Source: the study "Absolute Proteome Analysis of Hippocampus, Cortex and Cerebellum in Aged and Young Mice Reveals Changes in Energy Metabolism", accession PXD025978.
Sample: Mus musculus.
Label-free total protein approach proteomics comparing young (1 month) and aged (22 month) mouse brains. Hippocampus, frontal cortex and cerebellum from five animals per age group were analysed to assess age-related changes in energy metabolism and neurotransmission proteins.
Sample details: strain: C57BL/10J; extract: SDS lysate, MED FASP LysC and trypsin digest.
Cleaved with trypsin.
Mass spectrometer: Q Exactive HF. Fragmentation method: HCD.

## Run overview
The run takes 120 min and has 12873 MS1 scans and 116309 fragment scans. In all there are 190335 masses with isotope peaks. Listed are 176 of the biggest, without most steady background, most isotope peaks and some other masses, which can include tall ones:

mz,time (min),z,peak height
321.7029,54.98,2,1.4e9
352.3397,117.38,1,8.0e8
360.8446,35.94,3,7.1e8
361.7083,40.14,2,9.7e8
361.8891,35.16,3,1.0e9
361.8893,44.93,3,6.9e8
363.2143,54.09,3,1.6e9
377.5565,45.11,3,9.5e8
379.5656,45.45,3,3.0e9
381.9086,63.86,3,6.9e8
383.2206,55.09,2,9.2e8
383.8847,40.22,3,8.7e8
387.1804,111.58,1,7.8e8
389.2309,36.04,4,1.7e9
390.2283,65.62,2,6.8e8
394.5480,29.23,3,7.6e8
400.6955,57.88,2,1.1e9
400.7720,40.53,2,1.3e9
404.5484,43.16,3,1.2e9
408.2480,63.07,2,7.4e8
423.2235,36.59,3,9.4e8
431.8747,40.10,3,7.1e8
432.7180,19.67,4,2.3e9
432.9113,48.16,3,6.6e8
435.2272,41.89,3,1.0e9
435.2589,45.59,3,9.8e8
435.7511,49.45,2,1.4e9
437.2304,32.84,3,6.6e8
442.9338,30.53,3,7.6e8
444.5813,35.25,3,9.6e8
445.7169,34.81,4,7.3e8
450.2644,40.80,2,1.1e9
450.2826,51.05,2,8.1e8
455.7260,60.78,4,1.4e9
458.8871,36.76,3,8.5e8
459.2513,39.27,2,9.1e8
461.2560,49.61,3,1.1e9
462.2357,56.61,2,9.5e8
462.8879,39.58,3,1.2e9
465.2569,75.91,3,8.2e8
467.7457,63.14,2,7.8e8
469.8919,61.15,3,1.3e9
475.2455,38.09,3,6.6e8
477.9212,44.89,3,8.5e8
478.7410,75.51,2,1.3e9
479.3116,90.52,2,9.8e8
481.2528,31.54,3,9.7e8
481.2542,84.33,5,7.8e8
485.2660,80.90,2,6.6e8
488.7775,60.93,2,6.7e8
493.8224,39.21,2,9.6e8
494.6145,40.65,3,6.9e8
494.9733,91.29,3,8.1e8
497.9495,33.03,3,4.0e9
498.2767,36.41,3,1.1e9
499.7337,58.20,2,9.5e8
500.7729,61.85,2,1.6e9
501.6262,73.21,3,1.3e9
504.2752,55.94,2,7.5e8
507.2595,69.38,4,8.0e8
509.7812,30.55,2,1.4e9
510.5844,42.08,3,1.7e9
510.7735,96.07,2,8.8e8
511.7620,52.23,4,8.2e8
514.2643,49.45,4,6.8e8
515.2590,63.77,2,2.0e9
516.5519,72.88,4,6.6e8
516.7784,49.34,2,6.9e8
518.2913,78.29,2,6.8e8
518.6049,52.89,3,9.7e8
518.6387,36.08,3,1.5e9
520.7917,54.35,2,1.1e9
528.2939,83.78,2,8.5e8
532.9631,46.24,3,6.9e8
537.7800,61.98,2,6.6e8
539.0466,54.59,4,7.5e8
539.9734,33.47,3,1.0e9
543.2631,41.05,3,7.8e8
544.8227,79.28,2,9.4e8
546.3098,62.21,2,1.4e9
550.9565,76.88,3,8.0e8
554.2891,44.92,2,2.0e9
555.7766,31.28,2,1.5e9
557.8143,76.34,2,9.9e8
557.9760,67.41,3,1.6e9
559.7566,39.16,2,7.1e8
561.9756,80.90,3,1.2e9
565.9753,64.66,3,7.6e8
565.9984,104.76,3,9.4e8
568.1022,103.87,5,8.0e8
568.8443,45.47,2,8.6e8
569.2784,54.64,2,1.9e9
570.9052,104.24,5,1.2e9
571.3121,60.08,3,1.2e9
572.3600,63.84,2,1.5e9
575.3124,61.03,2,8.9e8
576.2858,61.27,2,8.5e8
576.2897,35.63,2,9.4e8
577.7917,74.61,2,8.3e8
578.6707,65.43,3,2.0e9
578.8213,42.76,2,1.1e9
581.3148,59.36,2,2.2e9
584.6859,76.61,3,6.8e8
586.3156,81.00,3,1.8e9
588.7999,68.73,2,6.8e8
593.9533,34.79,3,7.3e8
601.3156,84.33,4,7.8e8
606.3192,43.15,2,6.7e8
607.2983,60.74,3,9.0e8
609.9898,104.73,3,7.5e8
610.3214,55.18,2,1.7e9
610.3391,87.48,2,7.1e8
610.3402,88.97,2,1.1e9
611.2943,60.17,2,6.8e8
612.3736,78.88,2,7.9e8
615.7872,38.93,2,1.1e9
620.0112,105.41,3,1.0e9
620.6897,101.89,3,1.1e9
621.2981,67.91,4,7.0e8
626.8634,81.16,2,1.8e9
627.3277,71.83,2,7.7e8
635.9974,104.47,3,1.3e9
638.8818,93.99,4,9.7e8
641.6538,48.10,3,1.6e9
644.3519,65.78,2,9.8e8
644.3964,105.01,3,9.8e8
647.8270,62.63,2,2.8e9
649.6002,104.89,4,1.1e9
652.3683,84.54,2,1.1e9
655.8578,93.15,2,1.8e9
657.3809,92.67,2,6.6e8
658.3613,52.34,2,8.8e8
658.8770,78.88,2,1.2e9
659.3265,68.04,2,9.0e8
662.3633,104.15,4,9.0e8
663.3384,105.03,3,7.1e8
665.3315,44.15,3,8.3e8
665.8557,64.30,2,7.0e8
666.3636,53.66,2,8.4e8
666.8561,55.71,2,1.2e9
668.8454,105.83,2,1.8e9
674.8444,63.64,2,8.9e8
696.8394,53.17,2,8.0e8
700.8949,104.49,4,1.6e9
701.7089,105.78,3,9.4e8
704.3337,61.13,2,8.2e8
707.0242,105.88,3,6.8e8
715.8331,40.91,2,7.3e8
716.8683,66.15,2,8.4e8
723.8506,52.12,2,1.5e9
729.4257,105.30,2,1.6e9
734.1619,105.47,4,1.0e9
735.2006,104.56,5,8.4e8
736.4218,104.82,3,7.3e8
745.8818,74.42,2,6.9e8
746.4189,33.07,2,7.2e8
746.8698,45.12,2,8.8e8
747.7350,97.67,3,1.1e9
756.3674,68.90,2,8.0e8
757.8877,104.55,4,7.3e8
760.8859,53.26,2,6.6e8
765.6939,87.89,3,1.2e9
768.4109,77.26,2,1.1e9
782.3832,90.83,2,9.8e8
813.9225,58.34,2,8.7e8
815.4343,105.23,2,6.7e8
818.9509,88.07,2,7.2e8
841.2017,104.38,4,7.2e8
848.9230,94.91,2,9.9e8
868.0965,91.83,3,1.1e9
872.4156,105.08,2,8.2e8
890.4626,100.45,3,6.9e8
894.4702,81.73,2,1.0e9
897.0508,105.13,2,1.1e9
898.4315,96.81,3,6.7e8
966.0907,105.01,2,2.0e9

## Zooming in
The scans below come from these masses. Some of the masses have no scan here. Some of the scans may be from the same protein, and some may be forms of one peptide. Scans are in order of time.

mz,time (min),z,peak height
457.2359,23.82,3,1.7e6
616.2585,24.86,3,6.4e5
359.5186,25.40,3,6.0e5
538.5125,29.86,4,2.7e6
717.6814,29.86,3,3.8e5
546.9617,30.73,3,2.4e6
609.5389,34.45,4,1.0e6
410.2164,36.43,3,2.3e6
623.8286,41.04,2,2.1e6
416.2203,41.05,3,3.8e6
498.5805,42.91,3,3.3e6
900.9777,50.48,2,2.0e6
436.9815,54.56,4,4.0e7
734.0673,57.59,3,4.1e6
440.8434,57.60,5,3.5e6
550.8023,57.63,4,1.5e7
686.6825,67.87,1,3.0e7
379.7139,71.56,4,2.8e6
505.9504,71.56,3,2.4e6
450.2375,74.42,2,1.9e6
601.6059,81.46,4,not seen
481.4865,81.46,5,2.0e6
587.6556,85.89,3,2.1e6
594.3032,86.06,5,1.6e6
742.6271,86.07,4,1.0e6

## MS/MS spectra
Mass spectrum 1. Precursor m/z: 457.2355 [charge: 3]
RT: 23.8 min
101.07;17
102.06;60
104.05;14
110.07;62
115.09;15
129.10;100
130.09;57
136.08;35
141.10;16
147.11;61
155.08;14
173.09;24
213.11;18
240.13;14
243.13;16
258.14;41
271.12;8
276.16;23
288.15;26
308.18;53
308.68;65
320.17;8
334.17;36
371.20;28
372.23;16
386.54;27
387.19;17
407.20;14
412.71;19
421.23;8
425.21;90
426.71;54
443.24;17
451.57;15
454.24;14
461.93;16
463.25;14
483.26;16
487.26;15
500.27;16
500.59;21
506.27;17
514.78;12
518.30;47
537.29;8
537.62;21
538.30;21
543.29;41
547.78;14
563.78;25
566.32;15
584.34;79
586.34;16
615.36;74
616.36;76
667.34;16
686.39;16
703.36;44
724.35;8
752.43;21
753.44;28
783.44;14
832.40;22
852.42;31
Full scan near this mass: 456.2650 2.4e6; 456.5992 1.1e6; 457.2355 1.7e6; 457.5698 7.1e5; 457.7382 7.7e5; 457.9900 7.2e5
Annotated peaks:
147.11: y1
276.16: y2
703.36: y6
832.40: y7
288.15: b2
425.21: b3
213.11: b3²⁺
538.30: b4
667.34: b5
334.17: b5²⁺
724.35: b6
852.42: b7
426.71: b7²⁺
483.26: b8²⁺
547.78: b9²⁺
129.10: y1-H2O
130.09: y1-NH3
258.14: y2-H2O
387.19: y3-H2O
500.27: y4-H2O
271.12: b2-NH3
407.20: b3-H2O
451.57: precursor-NH3³⁺
101.07: imm(Q)
102.06: imm(E)
104.05: imm(M)
110.07: imm(H)
Call: MRHLEGQLEEK
P(correct): 99%
Another precursor seems to contribute: KPSASLPAPSGARK [z=3] - y5 518.30, b6 584.34, y6 615.36, y7 686.39, b8 752.43, y8 783.44

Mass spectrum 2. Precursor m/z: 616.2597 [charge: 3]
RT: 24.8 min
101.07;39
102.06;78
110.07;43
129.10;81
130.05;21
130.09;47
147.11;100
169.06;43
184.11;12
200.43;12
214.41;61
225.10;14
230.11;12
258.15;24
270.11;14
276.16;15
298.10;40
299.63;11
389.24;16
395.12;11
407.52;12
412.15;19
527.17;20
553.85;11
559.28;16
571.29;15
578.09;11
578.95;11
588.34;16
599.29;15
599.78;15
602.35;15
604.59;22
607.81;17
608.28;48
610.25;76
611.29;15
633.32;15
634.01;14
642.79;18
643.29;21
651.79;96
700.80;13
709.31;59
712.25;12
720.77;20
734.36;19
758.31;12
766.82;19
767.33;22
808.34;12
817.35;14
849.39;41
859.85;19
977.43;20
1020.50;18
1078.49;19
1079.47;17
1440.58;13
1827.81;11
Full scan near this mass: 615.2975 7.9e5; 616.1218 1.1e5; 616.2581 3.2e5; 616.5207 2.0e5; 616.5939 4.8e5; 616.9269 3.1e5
Annotated peaks:
147.11: y1
276.16: y2
389.24: y3
633.32: y5
734.36: y6
849.39: y7
977.43: y8
1078.49: y9
608.28: y10²⁺
651.79: y11²⁺
709.31: y12²⁺
766.82: y13²⁺
859.85: y15²⁺
129.10: y1-H2O
130.09: y1-NH3
258.15: y2-H2O
642.79: y11-H2O²⁺
643.29: y11-NH3²⁺
700.80: y12-NH3²⁺
758.31: y13-NH3²⁺
169.06: b2-NH3
298.10: b3-NH3
412.15: b4-H2O
527.17: b5-H2O
720.77: b13-H2O²⁺
101.07: a1
610.25: precursor-H2O³⁺
225.10: SH internal
102.06: imm(E)
110.07: imm(H)
767.33: y13²⁺ isotope
Call: QGEDN(+0.98)SHTQDTEDLEK
P(correct): 99%

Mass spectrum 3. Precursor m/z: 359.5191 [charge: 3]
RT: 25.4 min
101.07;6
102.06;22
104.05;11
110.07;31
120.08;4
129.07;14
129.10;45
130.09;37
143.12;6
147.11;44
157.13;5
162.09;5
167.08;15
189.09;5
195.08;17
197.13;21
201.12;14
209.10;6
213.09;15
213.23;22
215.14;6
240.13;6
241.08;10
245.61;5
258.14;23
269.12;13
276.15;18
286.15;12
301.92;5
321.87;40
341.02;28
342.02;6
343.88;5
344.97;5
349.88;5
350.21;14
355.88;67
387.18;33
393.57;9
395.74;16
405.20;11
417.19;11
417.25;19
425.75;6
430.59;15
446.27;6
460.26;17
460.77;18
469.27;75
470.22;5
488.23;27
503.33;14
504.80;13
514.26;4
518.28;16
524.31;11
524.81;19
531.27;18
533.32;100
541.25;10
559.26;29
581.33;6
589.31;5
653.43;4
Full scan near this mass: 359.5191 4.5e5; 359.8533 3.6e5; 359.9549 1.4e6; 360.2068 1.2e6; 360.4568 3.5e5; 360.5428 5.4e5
Annotated peaks:
147.11: y1
276.15: y2
405.20: y3
518.28: y4
589.31: y5
286.15: b2
417.19: b3
209.10: b3²⁺
488.23: b4
559.26: b5
129.10: y1-H2O
130.09: y1-NH3
258.14: y2-H2O
387.18: y3-H2O
269.12: b2-NH3
470.22: b4-H2O
541.25: b5-H2O
102.06: a1
531.27: a5
104.05: imm(M)
Call: ERMAALEEK
P(correct): 99%

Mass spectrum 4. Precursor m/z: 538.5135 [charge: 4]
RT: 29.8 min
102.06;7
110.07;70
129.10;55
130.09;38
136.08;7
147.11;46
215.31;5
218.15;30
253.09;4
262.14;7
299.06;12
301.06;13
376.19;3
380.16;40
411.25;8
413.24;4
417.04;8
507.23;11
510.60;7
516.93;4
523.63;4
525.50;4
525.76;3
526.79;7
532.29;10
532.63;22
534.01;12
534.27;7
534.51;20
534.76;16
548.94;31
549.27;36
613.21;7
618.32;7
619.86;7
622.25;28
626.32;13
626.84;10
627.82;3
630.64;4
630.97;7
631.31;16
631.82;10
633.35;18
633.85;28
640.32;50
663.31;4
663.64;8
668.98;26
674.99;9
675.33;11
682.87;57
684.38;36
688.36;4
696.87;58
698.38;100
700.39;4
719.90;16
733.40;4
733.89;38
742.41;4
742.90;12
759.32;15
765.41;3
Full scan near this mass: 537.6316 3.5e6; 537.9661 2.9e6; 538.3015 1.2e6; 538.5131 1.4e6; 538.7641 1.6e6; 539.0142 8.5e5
Annotated peaks:
147.11: y1
262.14: y2
376.19: y3
507.23: y4
622.25: y5
759.32: y6
380.16: y6²⁺
640.32: b11²⁺
696.87: b12²⁺
765.41: b13²⁺
510.60: b13³⁺
548.94: b14³⁺
630.64: b16³⁺
668.98: b17³⁺
129.10: y1-H2O
130.09: y1-NH3
631.31: b11-H2O²⁺
688.36: b12-NH3²⁺
534.01: precursor-H2O⁴⁺
534.27: precursor-NH3⁴⁺
253.09: HD internal
102.06: imm(E)
110.07: imm(H)
136.08: imm(Y)
549.27: b14³⁺ isotope
630.97: b16³⁺ isotope
Call: RYLSAQRESTSIHDMNDK
P(correct): 90%

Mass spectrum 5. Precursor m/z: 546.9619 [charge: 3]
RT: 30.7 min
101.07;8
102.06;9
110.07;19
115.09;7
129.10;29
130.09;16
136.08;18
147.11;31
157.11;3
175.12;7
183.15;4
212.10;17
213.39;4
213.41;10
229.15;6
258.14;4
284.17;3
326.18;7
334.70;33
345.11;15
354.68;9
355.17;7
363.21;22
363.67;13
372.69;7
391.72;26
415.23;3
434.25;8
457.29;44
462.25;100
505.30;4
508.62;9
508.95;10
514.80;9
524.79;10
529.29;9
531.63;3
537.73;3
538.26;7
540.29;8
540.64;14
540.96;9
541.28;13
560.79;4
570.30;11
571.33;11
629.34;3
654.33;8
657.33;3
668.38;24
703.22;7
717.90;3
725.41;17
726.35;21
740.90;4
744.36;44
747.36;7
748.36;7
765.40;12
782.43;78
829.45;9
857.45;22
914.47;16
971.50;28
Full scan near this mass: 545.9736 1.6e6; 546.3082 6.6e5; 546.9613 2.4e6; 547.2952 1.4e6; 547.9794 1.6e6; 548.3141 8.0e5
Annotated peaks:
147.11: y1
457.29: y4
229.15: y4²⁺
571.33: y5
668.38: y6
334.70: y6²⁺
725.41: y7
363.21: y7²⁺
782.43: y8
391.72: y8²⁺
508.62: y15³⁺
570.30: b5
657.33: b6
744.36: b7
372.69: b7²⁺
857.45: b8
914.47: b9
971.50: b10
129.10: y1-H2O
130.09: y1-NH3
326.18: y6-NH3²⁺
765.40: y8-NH3
726.35: b7-H2O
629.34: a6
829.45: a8
541.28: precursor-NH3³⁺
212.10: PN internal
258.14: SIG internal
101.07: imm(Q)
508.95: y15³⁺ isotope
Call: N(+0.98)GRIQSSIGGPNPGRK
P(correct): 98%

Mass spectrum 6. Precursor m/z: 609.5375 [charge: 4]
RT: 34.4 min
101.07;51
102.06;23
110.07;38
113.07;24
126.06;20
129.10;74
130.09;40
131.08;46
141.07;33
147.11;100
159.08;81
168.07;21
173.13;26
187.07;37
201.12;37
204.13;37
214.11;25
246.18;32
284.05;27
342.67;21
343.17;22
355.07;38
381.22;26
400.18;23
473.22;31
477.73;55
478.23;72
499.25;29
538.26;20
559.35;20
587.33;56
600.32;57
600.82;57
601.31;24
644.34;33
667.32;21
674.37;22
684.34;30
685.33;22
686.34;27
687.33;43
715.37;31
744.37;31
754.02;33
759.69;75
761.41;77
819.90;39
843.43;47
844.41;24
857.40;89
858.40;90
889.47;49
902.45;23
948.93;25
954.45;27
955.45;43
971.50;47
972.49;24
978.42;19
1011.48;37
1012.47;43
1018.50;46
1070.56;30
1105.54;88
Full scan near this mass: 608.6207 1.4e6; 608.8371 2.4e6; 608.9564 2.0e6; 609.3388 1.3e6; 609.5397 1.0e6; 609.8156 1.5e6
Annotated peaks:
147.11: y1
381.22: y3
759.69: y20³⁺
159.08: b2
129.10: y1-H2O
130.09: y1-NH3
141.07: b2-H2O
131.08: a2
102.06: imm(E)
110.07: imm(H)
Call: GTCIRFAGSGNEENRNNAYPHK
P(correct): 60%

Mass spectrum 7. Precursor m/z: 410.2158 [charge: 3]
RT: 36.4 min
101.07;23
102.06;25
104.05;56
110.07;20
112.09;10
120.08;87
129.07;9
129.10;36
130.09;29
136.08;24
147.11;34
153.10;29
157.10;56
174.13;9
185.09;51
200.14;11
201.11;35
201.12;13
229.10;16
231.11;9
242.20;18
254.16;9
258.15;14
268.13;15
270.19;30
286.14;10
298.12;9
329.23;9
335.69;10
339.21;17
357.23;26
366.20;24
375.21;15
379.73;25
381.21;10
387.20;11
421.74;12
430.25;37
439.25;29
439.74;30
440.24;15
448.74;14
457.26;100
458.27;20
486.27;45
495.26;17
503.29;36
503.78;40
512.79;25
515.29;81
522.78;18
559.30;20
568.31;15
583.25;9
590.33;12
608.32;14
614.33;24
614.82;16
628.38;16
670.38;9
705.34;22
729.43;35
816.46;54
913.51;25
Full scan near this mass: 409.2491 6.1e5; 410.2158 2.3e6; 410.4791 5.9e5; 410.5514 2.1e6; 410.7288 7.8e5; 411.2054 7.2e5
Annotated peaks:
147.11: y1
515.29: y4
258.15: y4²⁺
628.38: y5
729.43: y6
816.46: y7
913.51: y8
457.26: y8²⁺
522.78: y9²⁺
381.21: y10³⁺
185.09: b2
129.10: y1-H2O
130.09: y1-NH3
448.74: y8-NH3²⁺
298.12: b3-H2O
583.25: b6-H2O
157.10: a2
614.82: precursor²⁺
268.13: PST-H2O internal
286.14: PST internal
104.05: imm(M)
112.09: imm(R-NH3)
Call: SPMPSTLPRDK
P(correct): 99%

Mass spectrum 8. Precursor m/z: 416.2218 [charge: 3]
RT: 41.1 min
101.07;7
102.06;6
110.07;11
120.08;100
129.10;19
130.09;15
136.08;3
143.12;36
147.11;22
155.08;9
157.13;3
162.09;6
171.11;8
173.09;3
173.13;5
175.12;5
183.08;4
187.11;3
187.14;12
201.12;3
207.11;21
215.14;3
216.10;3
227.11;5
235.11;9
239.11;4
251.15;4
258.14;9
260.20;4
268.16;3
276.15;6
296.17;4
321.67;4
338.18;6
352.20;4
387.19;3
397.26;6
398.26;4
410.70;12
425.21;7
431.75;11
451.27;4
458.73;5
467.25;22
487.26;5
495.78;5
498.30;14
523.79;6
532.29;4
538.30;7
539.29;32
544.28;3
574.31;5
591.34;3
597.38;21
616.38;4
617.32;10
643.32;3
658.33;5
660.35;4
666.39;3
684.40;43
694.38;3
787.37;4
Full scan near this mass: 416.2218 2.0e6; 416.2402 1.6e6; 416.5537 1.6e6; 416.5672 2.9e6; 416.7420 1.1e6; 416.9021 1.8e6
Annotated peaks:
147.11: y1
276.15: y2
410.70: y6²⁺
467.25: y7²⁺
523.79: y8²⁺
129.10: y1-H2O
130.09: y1-NH3
258.14: y2-H2O
387.19: y3-H2O
458.73: y7-NH3²⁺
183.08: b2-H2O
694.38: b6-NH3
102.06: a1
173.09: a2
101.07: imm(Q)
Call: EAILRQMEEK
P(correct): 99%

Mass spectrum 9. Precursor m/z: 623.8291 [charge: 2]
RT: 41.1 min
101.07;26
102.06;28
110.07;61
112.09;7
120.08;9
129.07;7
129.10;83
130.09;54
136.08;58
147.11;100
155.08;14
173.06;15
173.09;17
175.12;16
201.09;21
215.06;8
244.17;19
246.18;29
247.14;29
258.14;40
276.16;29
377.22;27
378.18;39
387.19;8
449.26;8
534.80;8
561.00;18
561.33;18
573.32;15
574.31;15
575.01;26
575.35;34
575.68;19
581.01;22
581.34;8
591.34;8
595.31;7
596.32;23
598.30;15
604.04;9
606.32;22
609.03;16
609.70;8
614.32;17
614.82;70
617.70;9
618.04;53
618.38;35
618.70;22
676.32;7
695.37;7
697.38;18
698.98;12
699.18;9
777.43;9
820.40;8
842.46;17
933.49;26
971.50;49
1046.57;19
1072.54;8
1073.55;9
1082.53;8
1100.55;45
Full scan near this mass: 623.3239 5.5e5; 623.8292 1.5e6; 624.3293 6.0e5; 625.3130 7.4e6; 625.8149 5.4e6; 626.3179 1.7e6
Annotated peaks:
147.11: y1
276.16: y2
820.40: y6
933.49: y7
1046.57: y8
201.09: b2
842.46: b7
971.50: b8
1100.55: b9
129.10: y1-H2O
130.09: y1-NH3
258.14: y2-H2O
387.19: y3-H2O
1082.53: b9-H2O
102.06: a1
173.09: a2
1072.54: a9
614.82: precursor-H2O²⁺
101.07: imm(Q)
112.09: imm(R-NH3)
1073.55: a9 isotope
Call: EAILRQMEEK
P(correct): 99%

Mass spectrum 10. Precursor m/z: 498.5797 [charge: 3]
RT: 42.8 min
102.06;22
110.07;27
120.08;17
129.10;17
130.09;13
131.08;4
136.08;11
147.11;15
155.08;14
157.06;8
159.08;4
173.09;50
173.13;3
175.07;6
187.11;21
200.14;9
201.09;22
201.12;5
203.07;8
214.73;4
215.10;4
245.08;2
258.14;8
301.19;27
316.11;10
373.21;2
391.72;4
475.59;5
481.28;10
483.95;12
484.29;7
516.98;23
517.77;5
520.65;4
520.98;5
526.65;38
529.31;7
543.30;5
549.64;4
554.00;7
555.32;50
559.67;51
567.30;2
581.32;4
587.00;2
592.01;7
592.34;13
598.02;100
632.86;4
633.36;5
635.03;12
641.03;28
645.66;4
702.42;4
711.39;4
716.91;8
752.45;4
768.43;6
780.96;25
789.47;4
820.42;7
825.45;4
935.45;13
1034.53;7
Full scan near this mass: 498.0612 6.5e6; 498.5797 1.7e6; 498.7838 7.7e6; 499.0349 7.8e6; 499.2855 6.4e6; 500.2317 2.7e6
Annotated peaks:
147.11: y1
529.31: y4
820.42: y7
935.45: y8
1034.53: y9
517.77: y9²⁺
567.30: y10²⁺
203.07: b2
129.10: y1-H2O
130.09: y1-NH3
258.14: y2-H2O
175.07: a2
102.06: imm(E)
120.08: imm(F)
Call: SDSAVVDGSFPREK
P(correct): 90%

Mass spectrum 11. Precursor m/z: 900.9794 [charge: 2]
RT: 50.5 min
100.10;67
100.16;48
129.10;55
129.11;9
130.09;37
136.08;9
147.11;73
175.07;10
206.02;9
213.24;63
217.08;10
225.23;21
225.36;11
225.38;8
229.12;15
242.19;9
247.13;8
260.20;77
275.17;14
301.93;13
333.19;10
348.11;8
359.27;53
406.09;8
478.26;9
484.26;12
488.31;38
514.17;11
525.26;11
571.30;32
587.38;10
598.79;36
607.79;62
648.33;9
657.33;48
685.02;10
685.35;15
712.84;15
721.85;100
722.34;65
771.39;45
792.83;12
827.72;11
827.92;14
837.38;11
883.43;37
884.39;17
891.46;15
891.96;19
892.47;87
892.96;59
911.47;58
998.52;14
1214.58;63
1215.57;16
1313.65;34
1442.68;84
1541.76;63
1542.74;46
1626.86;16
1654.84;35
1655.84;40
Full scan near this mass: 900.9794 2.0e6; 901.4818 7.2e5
Annotated peaks:
147.11: y1
260.20: y2
359.27: y3
488.31: y4
587.38: y5
484.26: b4
571.30: b5
911.47: b9
998.52: b10
1214.58: b12
607.79: b12²⁺
1313.65: b13
657.33: b13²⁺
1442.68: b14
721.85: b14²⁺
1541.76: b15
771.39: b15²⁺
1654.84: b16
827.92: b16²⁺
129.10: y1-H2O
130.09: y1-NH3
242.19: y2-H2O
1626.86: y16-H2O
598.79: b12-H2O²⁺
648.33: b13-H2O²⁺
712.84: b14-H2O²⁺
129.11: a1
891.96: precursor-H2O²⁺
892.47: precursor-NH3²⁺
175.07: SS internal
217.08: SE internal
229.12: EV internal
1655.84: b16 isotope
Call: RQAQSPSGVSSEVEVLK
P(correct): 99%

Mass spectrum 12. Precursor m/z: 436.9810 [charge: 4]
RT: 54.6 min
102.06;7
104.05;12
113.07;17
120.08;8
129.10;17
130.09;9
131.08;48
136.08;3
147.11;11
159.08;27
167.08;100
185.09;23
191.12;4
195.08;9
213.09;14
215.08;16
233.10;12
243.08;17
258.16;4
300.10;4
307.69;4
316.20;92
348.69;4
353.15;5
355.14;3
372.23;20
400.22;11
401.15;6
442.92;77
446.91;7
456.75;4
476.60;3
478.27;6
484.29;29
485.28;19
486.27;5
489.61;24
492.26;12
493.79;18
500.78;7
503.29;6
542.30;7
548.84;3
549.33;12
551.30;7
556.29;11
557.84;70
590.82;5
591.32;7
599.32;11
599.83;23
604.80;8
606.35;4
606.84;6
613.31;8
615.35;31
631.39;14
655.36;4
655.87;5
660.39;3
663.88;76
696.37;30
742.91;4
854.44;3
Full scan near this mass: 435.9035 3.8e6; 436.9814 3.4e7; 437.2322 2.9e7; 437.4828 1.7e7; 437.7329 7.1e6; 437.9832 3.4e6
Annotated peaks:
147.11: y1
131.08: y2²⁺
631.39: y5
316.20: y5²⁺
557.84: y9²⁺
372.23: y9³⁺
615.35: y10²⁺
663.88: y11²⁺
442.92: y11³⁺
476.60: y12³⁺
742.91: y13²⁺
129.10: y1-H2O
130.09: y1-NH3
307.69: y5-NH3²⁺
548.84: y9-H2O²⁺
549.33: y9-NH3²⁺
606.35: y10-H2O²⁺
606.84: y10-NH3²⁺
655.36: y11-NH3²⁺
243.08: b2-H2O
300.10: b3-H2O
401.15: b4-H2O
102.06: a1
233.10: a2
159.08: GT internal
185.09: PD-CO internal
213.09: PD internal
258.16: TR internal
484.29: DVRI internal
485.28: TRLN internal
486.27: RIDT internal
696.37: PDVRID internal
104.05: imm(M)
655.87: y11-NH3²⁺ isotope
Call: EMGTPDVRIDTRLNK
P(correct): 99%

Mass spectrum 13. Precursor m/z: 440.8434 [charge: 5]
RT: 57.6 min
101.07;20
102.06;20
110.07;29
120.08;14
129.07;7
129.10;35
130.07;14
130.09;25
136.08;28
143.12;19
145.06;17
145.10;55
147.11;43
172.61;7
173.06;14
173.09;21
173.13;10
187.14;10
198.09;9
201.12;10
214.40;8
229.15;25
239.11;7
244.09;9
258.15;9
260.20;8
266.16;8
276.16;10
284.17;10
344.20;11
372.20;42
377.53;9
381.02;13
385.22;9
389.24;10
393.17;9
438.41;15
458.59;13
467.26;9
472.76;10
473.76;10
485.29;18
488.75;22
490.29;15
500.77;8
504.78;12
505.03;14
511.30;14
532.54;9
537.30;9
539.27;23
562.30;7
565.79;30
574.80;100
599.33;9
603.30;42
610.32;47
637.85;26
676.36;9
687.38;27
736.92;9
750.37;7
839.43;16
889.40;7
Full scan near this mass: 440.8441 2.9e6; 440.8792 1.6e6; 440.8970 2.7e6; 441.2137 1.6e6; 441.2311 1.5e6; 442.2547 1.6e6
Annotated peaks:
147.11: y1
284.17: y2
511.30: y4
637.85: y10²⁺
687.38: y11²⁺
458.59: y11³⁺
736.92: y12²⁺
372.20: b4
485.29: b5
599.33: b6
129.10: y1-H2O
130.09: y1-NH3
266.16: y2-H2O
344.20: a4
102.06: imm(E)
110.07: imm(H)
136.08: imm(Y)
Call: GRSAINEVVTREYTINIHK
P(correct): 99%

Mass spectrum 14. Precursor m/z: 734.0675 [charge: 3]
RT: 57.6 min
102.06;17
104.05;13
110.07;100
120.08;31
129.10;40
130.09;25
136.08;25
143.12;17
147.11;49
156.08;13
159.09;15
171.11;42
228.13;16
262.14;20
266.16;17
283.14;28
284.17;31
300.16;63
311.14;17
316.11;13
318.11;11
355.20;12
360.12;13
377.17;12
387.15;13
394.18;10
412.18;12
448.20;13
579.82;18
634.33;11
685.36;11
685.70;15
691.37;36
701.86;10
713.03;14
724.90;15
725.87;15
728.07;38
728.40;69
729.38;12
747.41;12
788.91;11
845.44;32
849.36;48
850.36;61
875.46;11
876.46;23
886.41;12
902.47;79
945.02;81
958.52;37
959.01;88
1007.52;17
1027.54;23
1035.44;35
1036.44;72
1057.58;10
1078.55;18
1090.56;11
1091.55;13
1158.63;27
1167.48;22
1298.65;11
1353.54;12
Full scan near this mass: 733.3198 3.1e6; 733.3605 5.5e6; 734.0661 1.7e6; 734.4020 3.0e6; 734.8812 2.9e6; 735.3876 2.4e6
Annotated peaks:
147.11: y1
284.17: y2
1027.54: b10
788.91: b14²⁺
845.44: b15²⁺
902.47: b16²⁺
959.01: b17²⁺
129.10: y1-H2O
130.09: y1-NH3
266.16: y2-H2O
729.38: b13-H2O²⁺
728.07: precursor-H2O³⁺
728.40: precursor-NH3³⁺
102.06: imm(E)
110.07: imm(H)
136.08: imm(Y)
Call: GRSAINEVVTREYTINIHK
P(correct): 90%
Another precursor seems to contribute: VAGYAAQLEQYQK [z=2] - b2 171.11, b3 228.13, y8 1007.52, y9 1078.55, y11 1298.65

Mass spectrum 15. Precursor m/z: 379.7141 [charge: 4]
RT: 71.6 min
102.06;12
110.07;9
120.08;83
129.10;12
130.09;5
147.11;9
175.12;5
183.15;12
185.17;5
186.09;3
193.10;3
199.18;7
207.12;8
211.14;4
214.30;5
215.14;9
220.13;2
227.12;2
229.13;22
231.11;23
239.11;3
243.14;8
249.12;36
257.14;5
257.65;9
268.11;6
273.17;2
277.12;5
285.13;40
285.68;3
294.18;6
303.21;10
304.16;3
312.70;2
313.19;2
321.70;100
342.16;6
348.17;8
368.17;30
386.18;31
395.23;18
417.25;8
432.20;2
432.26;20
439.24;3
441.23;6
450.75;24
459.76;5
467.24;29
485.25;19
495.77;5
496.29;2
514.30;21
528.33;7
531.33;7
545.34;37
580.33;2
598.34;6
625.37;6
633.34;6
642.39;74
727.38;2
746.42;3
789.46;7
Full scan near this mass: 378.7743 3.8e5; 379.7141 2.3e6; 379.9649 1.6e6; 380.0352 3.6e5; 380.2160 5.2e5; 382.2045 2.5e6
Annotated peaks:
147.11: y1
303.21: y2
432.26: y3
545.34: y4
273.17: y4²⁺
642.39: y5
321.70: y5²⁺
789.46: y6
395.23: y6²⁺
459.76: y7²⁺
285.13: b2
386.18: b3
485.25: b4
598.34: b5
727.38: b6
129.10: y1-H2O
130.09: y1-NH3
625.37: y5-NH3
312.70: y5-H2O²⁺
313.19: y5-NH3²⁺
450.75: y7-H2O²⁺
368.17: b3-H2O
467.24: b4-H2O
580.33: b5-H2O
257.14: a2
183.15: PL-CO internal
211.14: PL internal
215.14: IE-CO internal
239.11: HT internal
243.14: IE internal
249.12: EF-CO internal
277.12: EF internal
496.29: PLER internal
102.06: imm(E)
110.07: imm(H)
120.08: imm(F)
Call: FHTVIEFPLERK
P(correct): 99%

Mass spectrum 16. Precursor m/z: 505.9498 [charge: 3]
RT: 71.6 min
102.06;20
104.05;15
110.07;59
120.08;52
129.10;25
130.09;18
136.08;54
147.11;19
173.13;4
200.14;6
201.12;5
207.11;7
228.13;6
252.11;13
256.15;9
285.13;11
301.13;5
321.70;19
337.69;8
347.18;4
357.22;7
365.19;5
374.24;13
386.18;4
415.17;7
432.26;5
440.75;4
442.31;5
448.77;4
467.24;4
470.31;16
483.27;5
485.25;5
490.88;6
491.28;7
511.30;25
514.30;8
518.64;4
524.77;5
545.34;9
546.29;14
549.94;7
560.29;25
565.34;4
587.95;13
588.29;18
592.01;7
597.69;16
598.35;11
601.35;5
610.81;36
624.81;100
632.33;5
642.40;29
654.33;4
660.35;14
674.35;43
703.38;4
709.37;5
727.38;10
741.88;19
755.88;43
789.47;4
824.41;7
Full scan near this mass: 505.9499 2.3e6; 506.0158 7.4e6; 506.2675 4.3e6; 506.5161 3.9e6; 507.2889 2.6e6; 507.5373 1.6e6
The same neutral mass as scan 15, at another charge and at about the same time. Shared peaks include that scan's b4, b6, y1, y3, y4, y5, y5²⁺ and y6.
Annotated peaks:
147.11: y1
432.26: y3
545.34: y4
642.40: y5
321.70: y5²⁺
789.47: y6
285.13: b2
386.18: b3
485.25: b4
727.38: b6
129.10: y1-H2O
130.09: y1-NH3
467.24: b4-H2O
709.37: b6-H2O
102.06: imm(E)
110.07: imm(H)
120.08: imm(F)
Call: FHTVIEFPLERK
P(correct): 99%

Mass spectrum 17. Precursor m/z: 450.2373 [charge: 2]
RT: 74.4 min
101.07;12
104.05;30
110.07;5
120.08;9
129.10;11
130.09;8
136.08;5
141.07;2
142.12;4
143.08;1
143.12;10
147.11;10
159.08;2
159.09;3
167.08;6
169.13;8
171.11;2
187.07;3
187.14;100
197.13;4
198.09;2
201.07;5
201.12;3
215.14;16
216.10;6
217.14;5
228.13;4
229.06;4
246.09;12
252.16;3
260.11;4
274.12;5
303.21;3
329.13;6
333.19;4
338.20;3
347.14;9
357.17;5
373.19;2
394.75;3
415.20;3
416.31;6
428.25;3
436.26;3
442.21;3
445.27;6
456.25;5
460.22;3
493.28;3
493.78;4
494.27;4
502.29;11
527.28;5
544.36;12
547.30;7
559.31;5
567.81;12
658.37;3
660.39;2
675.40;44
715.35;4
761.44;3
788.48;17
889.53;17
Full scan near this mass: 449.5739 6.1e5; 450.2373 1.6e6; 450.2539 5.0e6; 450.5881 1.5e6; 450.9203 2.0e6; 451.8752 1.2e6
Annotated peaks: no ion series assigned
Call: not identified
Some peaks fit a peptide that may have been co-isolated: TLMNTIMQLRK [z=3] - y1 147.11, b2 215.14, y2 303.21, b4 460.22, y4 544.36, y5 675.40, y6 788.48, y7 889.53

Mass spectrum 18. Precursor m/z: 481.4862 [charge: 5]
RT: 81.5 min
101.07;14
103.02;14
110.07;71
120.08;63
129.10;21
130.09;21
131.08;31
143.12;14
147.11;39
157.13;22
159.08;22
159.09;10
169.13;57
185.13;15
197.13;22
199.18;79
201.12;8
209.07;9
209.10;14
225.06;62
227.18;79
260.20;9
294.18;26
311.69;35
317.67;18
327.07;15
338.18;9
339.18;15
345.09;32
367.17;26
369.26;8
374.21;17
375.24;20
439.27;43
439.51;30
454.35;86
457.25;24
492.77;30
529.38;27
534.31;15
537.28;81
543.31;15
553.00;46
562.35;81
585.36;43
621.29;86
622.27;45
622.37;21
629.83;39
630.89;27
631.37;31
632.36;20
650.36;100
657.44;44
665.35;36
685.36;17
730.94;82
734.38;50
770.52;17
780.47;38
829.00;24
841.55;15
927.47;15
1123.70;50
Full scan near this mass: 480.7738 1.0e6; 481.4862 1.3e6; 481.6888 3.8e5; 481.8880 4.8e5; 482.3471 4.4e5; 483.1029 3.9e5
Annotated peaks:
147.11: y1
260.20: y2
529.38: y4
657.44: y5
770.52: y6
841.55: y7
1123.70: y10
562.35: y10²⁺
375.24: y10³⁺
630.89: y11²⁺
730.94: y13²⁺
780.47: y14²⁺
829.00: y15²⁺
553.00: y15³⁺
585.36: y16³⁺
159.08: b2
367.17: b4
537.28: b6
650.36: b7
374.21: b8²⁺
129.10: y1-H2O
130.09: y1-NH3
622.37: y11-NH3²⁺
632.36: b7-H2O
131.08: a2
339.18: a4
157.13: AL-CO internal
169.13: PV-CO internal
185.13: AL internal
197.13: PV internal
201.12: VT internal
209.10: AH internal
294.18: PPV internal
338.18: TVH internal
534.31: PVTVH internal
101.07: imm(Q)
110.07: imm(H)
Call: SAAHIGLPPVTVHPGQALQLRLK
P(correct): 99%

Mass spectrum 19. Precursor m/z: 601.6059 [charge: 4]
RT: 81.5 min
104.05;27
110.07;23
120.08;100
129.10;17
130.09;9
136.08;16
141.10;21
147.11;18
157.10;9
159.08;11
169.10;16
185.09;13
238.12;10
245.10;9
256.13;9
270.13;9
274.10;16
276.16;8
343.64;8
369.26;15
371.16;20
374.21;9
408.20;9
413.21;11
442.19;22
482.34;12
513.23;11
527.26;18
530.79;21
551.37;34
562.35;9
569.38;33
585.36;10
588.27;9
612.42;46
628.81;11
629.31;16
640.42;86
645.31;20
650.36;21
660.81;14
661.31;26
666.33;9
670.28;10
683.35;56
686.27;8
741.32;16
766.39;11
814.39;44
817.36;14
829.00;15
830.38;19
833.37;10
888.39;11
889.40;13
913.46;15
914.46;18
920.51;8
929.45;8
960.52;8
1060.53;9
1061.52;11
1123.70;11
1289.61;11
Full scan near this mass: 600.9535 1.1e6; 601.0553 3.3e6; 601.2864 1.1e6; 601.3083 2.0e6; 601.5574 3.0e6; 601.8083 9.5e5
Same neutral mass as scan 18, in a different charge state and at about the same time. Recurring here: that scan's b2, b7, b8²⁺, y1, y10, y10²⁺, y15²⁺ and y16³⁺.
Annotated peaks:
147.11: y1
1123.70: y10
562.35: y10²⁺
829.00: y15²⁺
585.36: y16³⁺
159.08: b2
650.36: b7
374.21: b8²⁺
129.10: y1-H2O
130.09: y1-NH3
640.42: y5-NH3
110.07: imm(H)
Call: SAAHIGLPPVTVHPGQALQLRLK
P(correct): 60%

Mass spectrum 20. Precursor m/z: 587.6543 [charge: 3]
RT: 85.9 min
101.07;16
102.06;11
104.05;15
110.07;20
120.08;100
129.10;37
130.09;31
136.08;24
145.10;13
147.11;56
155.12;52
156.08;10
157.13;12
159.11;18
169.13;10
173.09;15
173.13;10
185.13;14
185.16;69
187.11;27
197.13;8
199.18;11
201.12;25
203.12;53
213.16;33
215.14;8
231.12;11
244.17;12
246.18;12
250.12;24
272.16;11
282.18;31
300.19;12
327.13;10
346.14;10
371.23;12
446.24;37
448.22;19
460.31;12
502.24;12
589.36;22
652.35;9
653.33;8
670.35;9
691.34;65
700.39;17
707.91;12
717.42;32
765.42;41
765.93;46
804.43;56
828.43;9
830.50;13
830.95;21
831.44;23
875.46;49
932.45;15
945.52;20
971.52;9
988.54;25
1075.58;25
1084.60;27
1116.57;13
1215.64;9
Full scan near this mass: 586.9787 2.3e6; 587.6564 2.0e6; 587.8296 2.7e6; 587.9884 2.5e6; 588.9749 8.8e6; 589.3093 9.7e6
Annotated peaks:
147.11: y1
250.12: y2
446.24: y4
707.91: y13²⁺
765.42: y14²⁺
830.95: y15²⁺
231.12: b2
346.14: b3
129.10: y1-H2O
130.09: y1-NH3
203.12: a2
282.18: SVL-H2O internal
300.19: SVL internal
102.06: imm(E)
104.05: imm(M)
765.93: y14²⁺ isotope
831.44: y15²⁺ isotope
Call: VMDLEARTVSVLPVCK via the M+1 peak
P(correct): 90%

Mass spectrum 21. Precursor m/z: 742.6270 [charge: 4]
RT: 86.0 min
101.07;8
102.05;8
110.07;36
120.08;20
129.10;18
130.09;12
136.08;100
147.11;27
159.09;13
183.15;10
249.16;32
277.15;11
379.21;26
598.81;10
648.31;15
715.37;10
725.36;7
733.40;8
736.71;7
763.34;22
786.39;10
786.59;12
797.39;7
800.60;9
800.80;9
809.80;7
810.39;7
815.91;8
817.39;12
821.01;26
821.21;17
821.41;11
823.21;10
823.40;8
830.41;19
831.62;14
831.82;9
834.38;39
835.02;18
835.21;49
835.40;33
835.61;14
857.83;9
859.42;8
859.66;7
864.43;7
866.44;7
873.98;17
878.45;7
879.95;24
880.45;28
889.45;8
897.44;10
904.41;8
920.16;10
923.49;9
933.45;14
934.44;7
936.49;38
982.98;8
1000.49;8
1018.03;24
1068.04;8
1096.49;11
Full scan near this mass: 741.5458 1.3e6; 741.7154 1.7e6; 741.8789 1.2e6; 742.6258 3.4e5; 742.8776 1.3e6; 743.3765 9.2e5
Annotated peaks:
147.11: y1
648.31: y5
763.34: y6
834.38: y7
933.45: y8
379.21: b3
830.41: b14²⁺
879.95: b15²⁺
936.49: b16²⁺
1018.03: b17²⁺
129.10: y1-H2O
130.09: y1-NH3
821.41: b14-H2O²⁺
249.16: LY-CO internal
277.15: LY internal
101.07: imm(Q)
102.05: imm(E)
110.07: imm(H)
136.08: imm(Y)
159.09: imm(W)
880.45: b15²⁺ isotope
Call: LQHPLGVAWDEERQVLYVADSYNHK
P(correct): 90%

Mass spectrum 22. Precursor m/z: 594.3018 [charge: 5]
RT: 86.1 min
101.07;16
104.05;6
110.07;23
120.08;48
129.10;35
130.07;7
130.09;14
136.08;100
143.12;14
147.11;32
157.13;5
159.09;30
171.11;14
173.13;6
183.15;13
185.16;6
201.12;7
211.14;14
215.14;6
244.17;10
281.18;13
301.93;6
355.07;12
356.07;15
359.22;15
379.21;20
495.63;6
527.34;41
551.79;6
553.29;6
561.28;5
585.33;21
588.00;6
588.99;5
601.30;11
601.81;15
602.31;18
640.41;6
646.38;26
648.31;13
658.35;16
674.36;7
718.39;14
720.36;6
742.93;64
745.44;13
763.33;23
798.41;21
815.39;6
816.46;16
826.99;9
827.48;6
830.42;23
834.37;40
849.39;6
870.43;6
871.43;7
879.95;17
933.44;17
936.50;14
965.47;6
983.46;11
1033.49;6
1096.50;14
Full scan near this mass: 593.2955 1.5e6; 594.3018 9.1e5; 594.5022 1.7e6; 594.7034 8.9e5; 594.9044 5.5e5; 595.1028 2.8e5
The same neutral mass as scan 21, in a different charge state and at about the same time. The peaks in common include scan 21's b14²⁺, b15²⁺, b16²⁺, y1, y5, y6, y7 and y8.
Annotated peaks:
147.11: y1
561.28: y4
648.31: y5
763.33: y6
834.37: y7
933.44: y8
1096.50: y9
983.46: y16²⁺
379.21: b3
646.38: b6
745.44: b7
816.46: b8
830.42: b14²⁺
879.95: b15²⁺
936.50: b16²⁺
129.10: y1-H2O
130.09: y1-NH3
871.43: b15-NH3²⁺
143.12: LG-CO internal
171.11: LG internal
183.15: PL-CO internal
211.14: PL internal
101.07: imm(Q)
110.07: imm(H)
136.08: imm(Y)
159.09: imm(W)
Call: LQHPLGVAWDEERQVLYVADSYNHK
P(correct): 99%

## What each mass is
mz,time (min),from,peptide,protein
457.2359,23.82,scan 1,MRHLEGQLEEK,Ppfia2
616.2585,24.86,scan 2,QGEDN(+0.98)SHTQDTEDLEK,Mtdh
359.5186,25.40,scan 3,ERMAALEEK,Ppfia2
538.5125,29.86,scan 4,RYLSAQRESTSIHDMNDK,Ppfia2
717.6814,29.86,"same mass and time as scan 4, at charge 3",RYLSAQRESTSIHDMNDK,Ppfia2
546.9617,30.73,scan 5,N(+0.98)GRIQSSIGGPNPGRK,Nhlrc2
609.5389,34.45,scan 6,GTCIRFAGSGNEENRNNAYPHK (uncertain),"Nhlrc2, if the peptide is right"
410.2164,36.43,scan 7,SPMPSTLPRDK,Arhgap32
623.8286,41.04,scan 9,EAILRQMEEK,Ppfia2
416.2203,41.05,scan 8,EAILRQMEEK,Ppfia2
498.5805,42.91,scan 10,SDSAVVDGSFPREK,Nhlrc2
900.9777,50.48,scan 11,RQAQSPSGVSSEVEVLK,Ppfia2
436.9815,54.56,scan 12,EMGTPDVRIDTRLNK,Rpl31
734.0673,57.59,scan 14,GRSAINEVVTREYTINIHK,Rpl31
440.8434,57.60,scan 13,GRSAINEVVTREYTINIHK,Rpl31
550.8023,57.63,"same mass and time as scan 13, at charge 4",GRSAINEVVTREYTINIHK,Rpl31
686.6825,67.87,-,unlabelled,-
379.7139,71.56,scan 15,FHTVIEFPLERK,Arhgap32
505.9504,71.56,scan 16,FHTVIEFPLERK,Arhgap32
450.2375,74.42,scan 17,unlabelled,-
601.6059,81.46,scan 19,SAAHIGLPPVTVHPGQALQLRLK (uncertain),"Nhlrc2, if the peptide is right"
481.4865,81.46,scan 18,SAAHIGLPPVTVHPGQALQLRLK,Nhlrc2
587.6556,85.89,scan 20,VMDLEARTVSVLPVCK via the M+1 peak,Nhlrc2
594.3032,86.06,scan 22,LQHPLGVAWDEERQVLYVADSYNHK,Nhlrc2
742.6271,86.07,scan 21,LQHPLGVAWDEERQVLYVADSYNHK,Nhlrc2

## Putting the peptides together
- Scans 1, 3, 4, 8, 9 and 11: 5 peptides of Liprin-alpha-2 (Ppfia2, Q8BSS9). These scans cover residues 159-175, 346-363, 372-381, 434-444 and 486-494 of its 1257 residues.
- Scans 5, 10, 18, 20, 21 and 22: 5 peptides of NHL repeat-containing protein 2 (Nhlrc2, Q8BZW8). These scans cover residues 254-269, 474-498, 557-586 and 596-618 of its 725 residues. Scans 6 and 19 may belong here too.
- Scans 7, 15 and 16: 2 peptides of Rho GTPase-activating protein 32 (Arhgap32, Q811P8). These scans cover residues 635-646 and 1237-1247 of its 2089 residues.
- Scans 12, 13 and 14: 2 peptides of Large ribosomal subunit protein eL31 (Rpl31, P62900). These scans cover residues 13-31 and 56-70 of its 125 residues.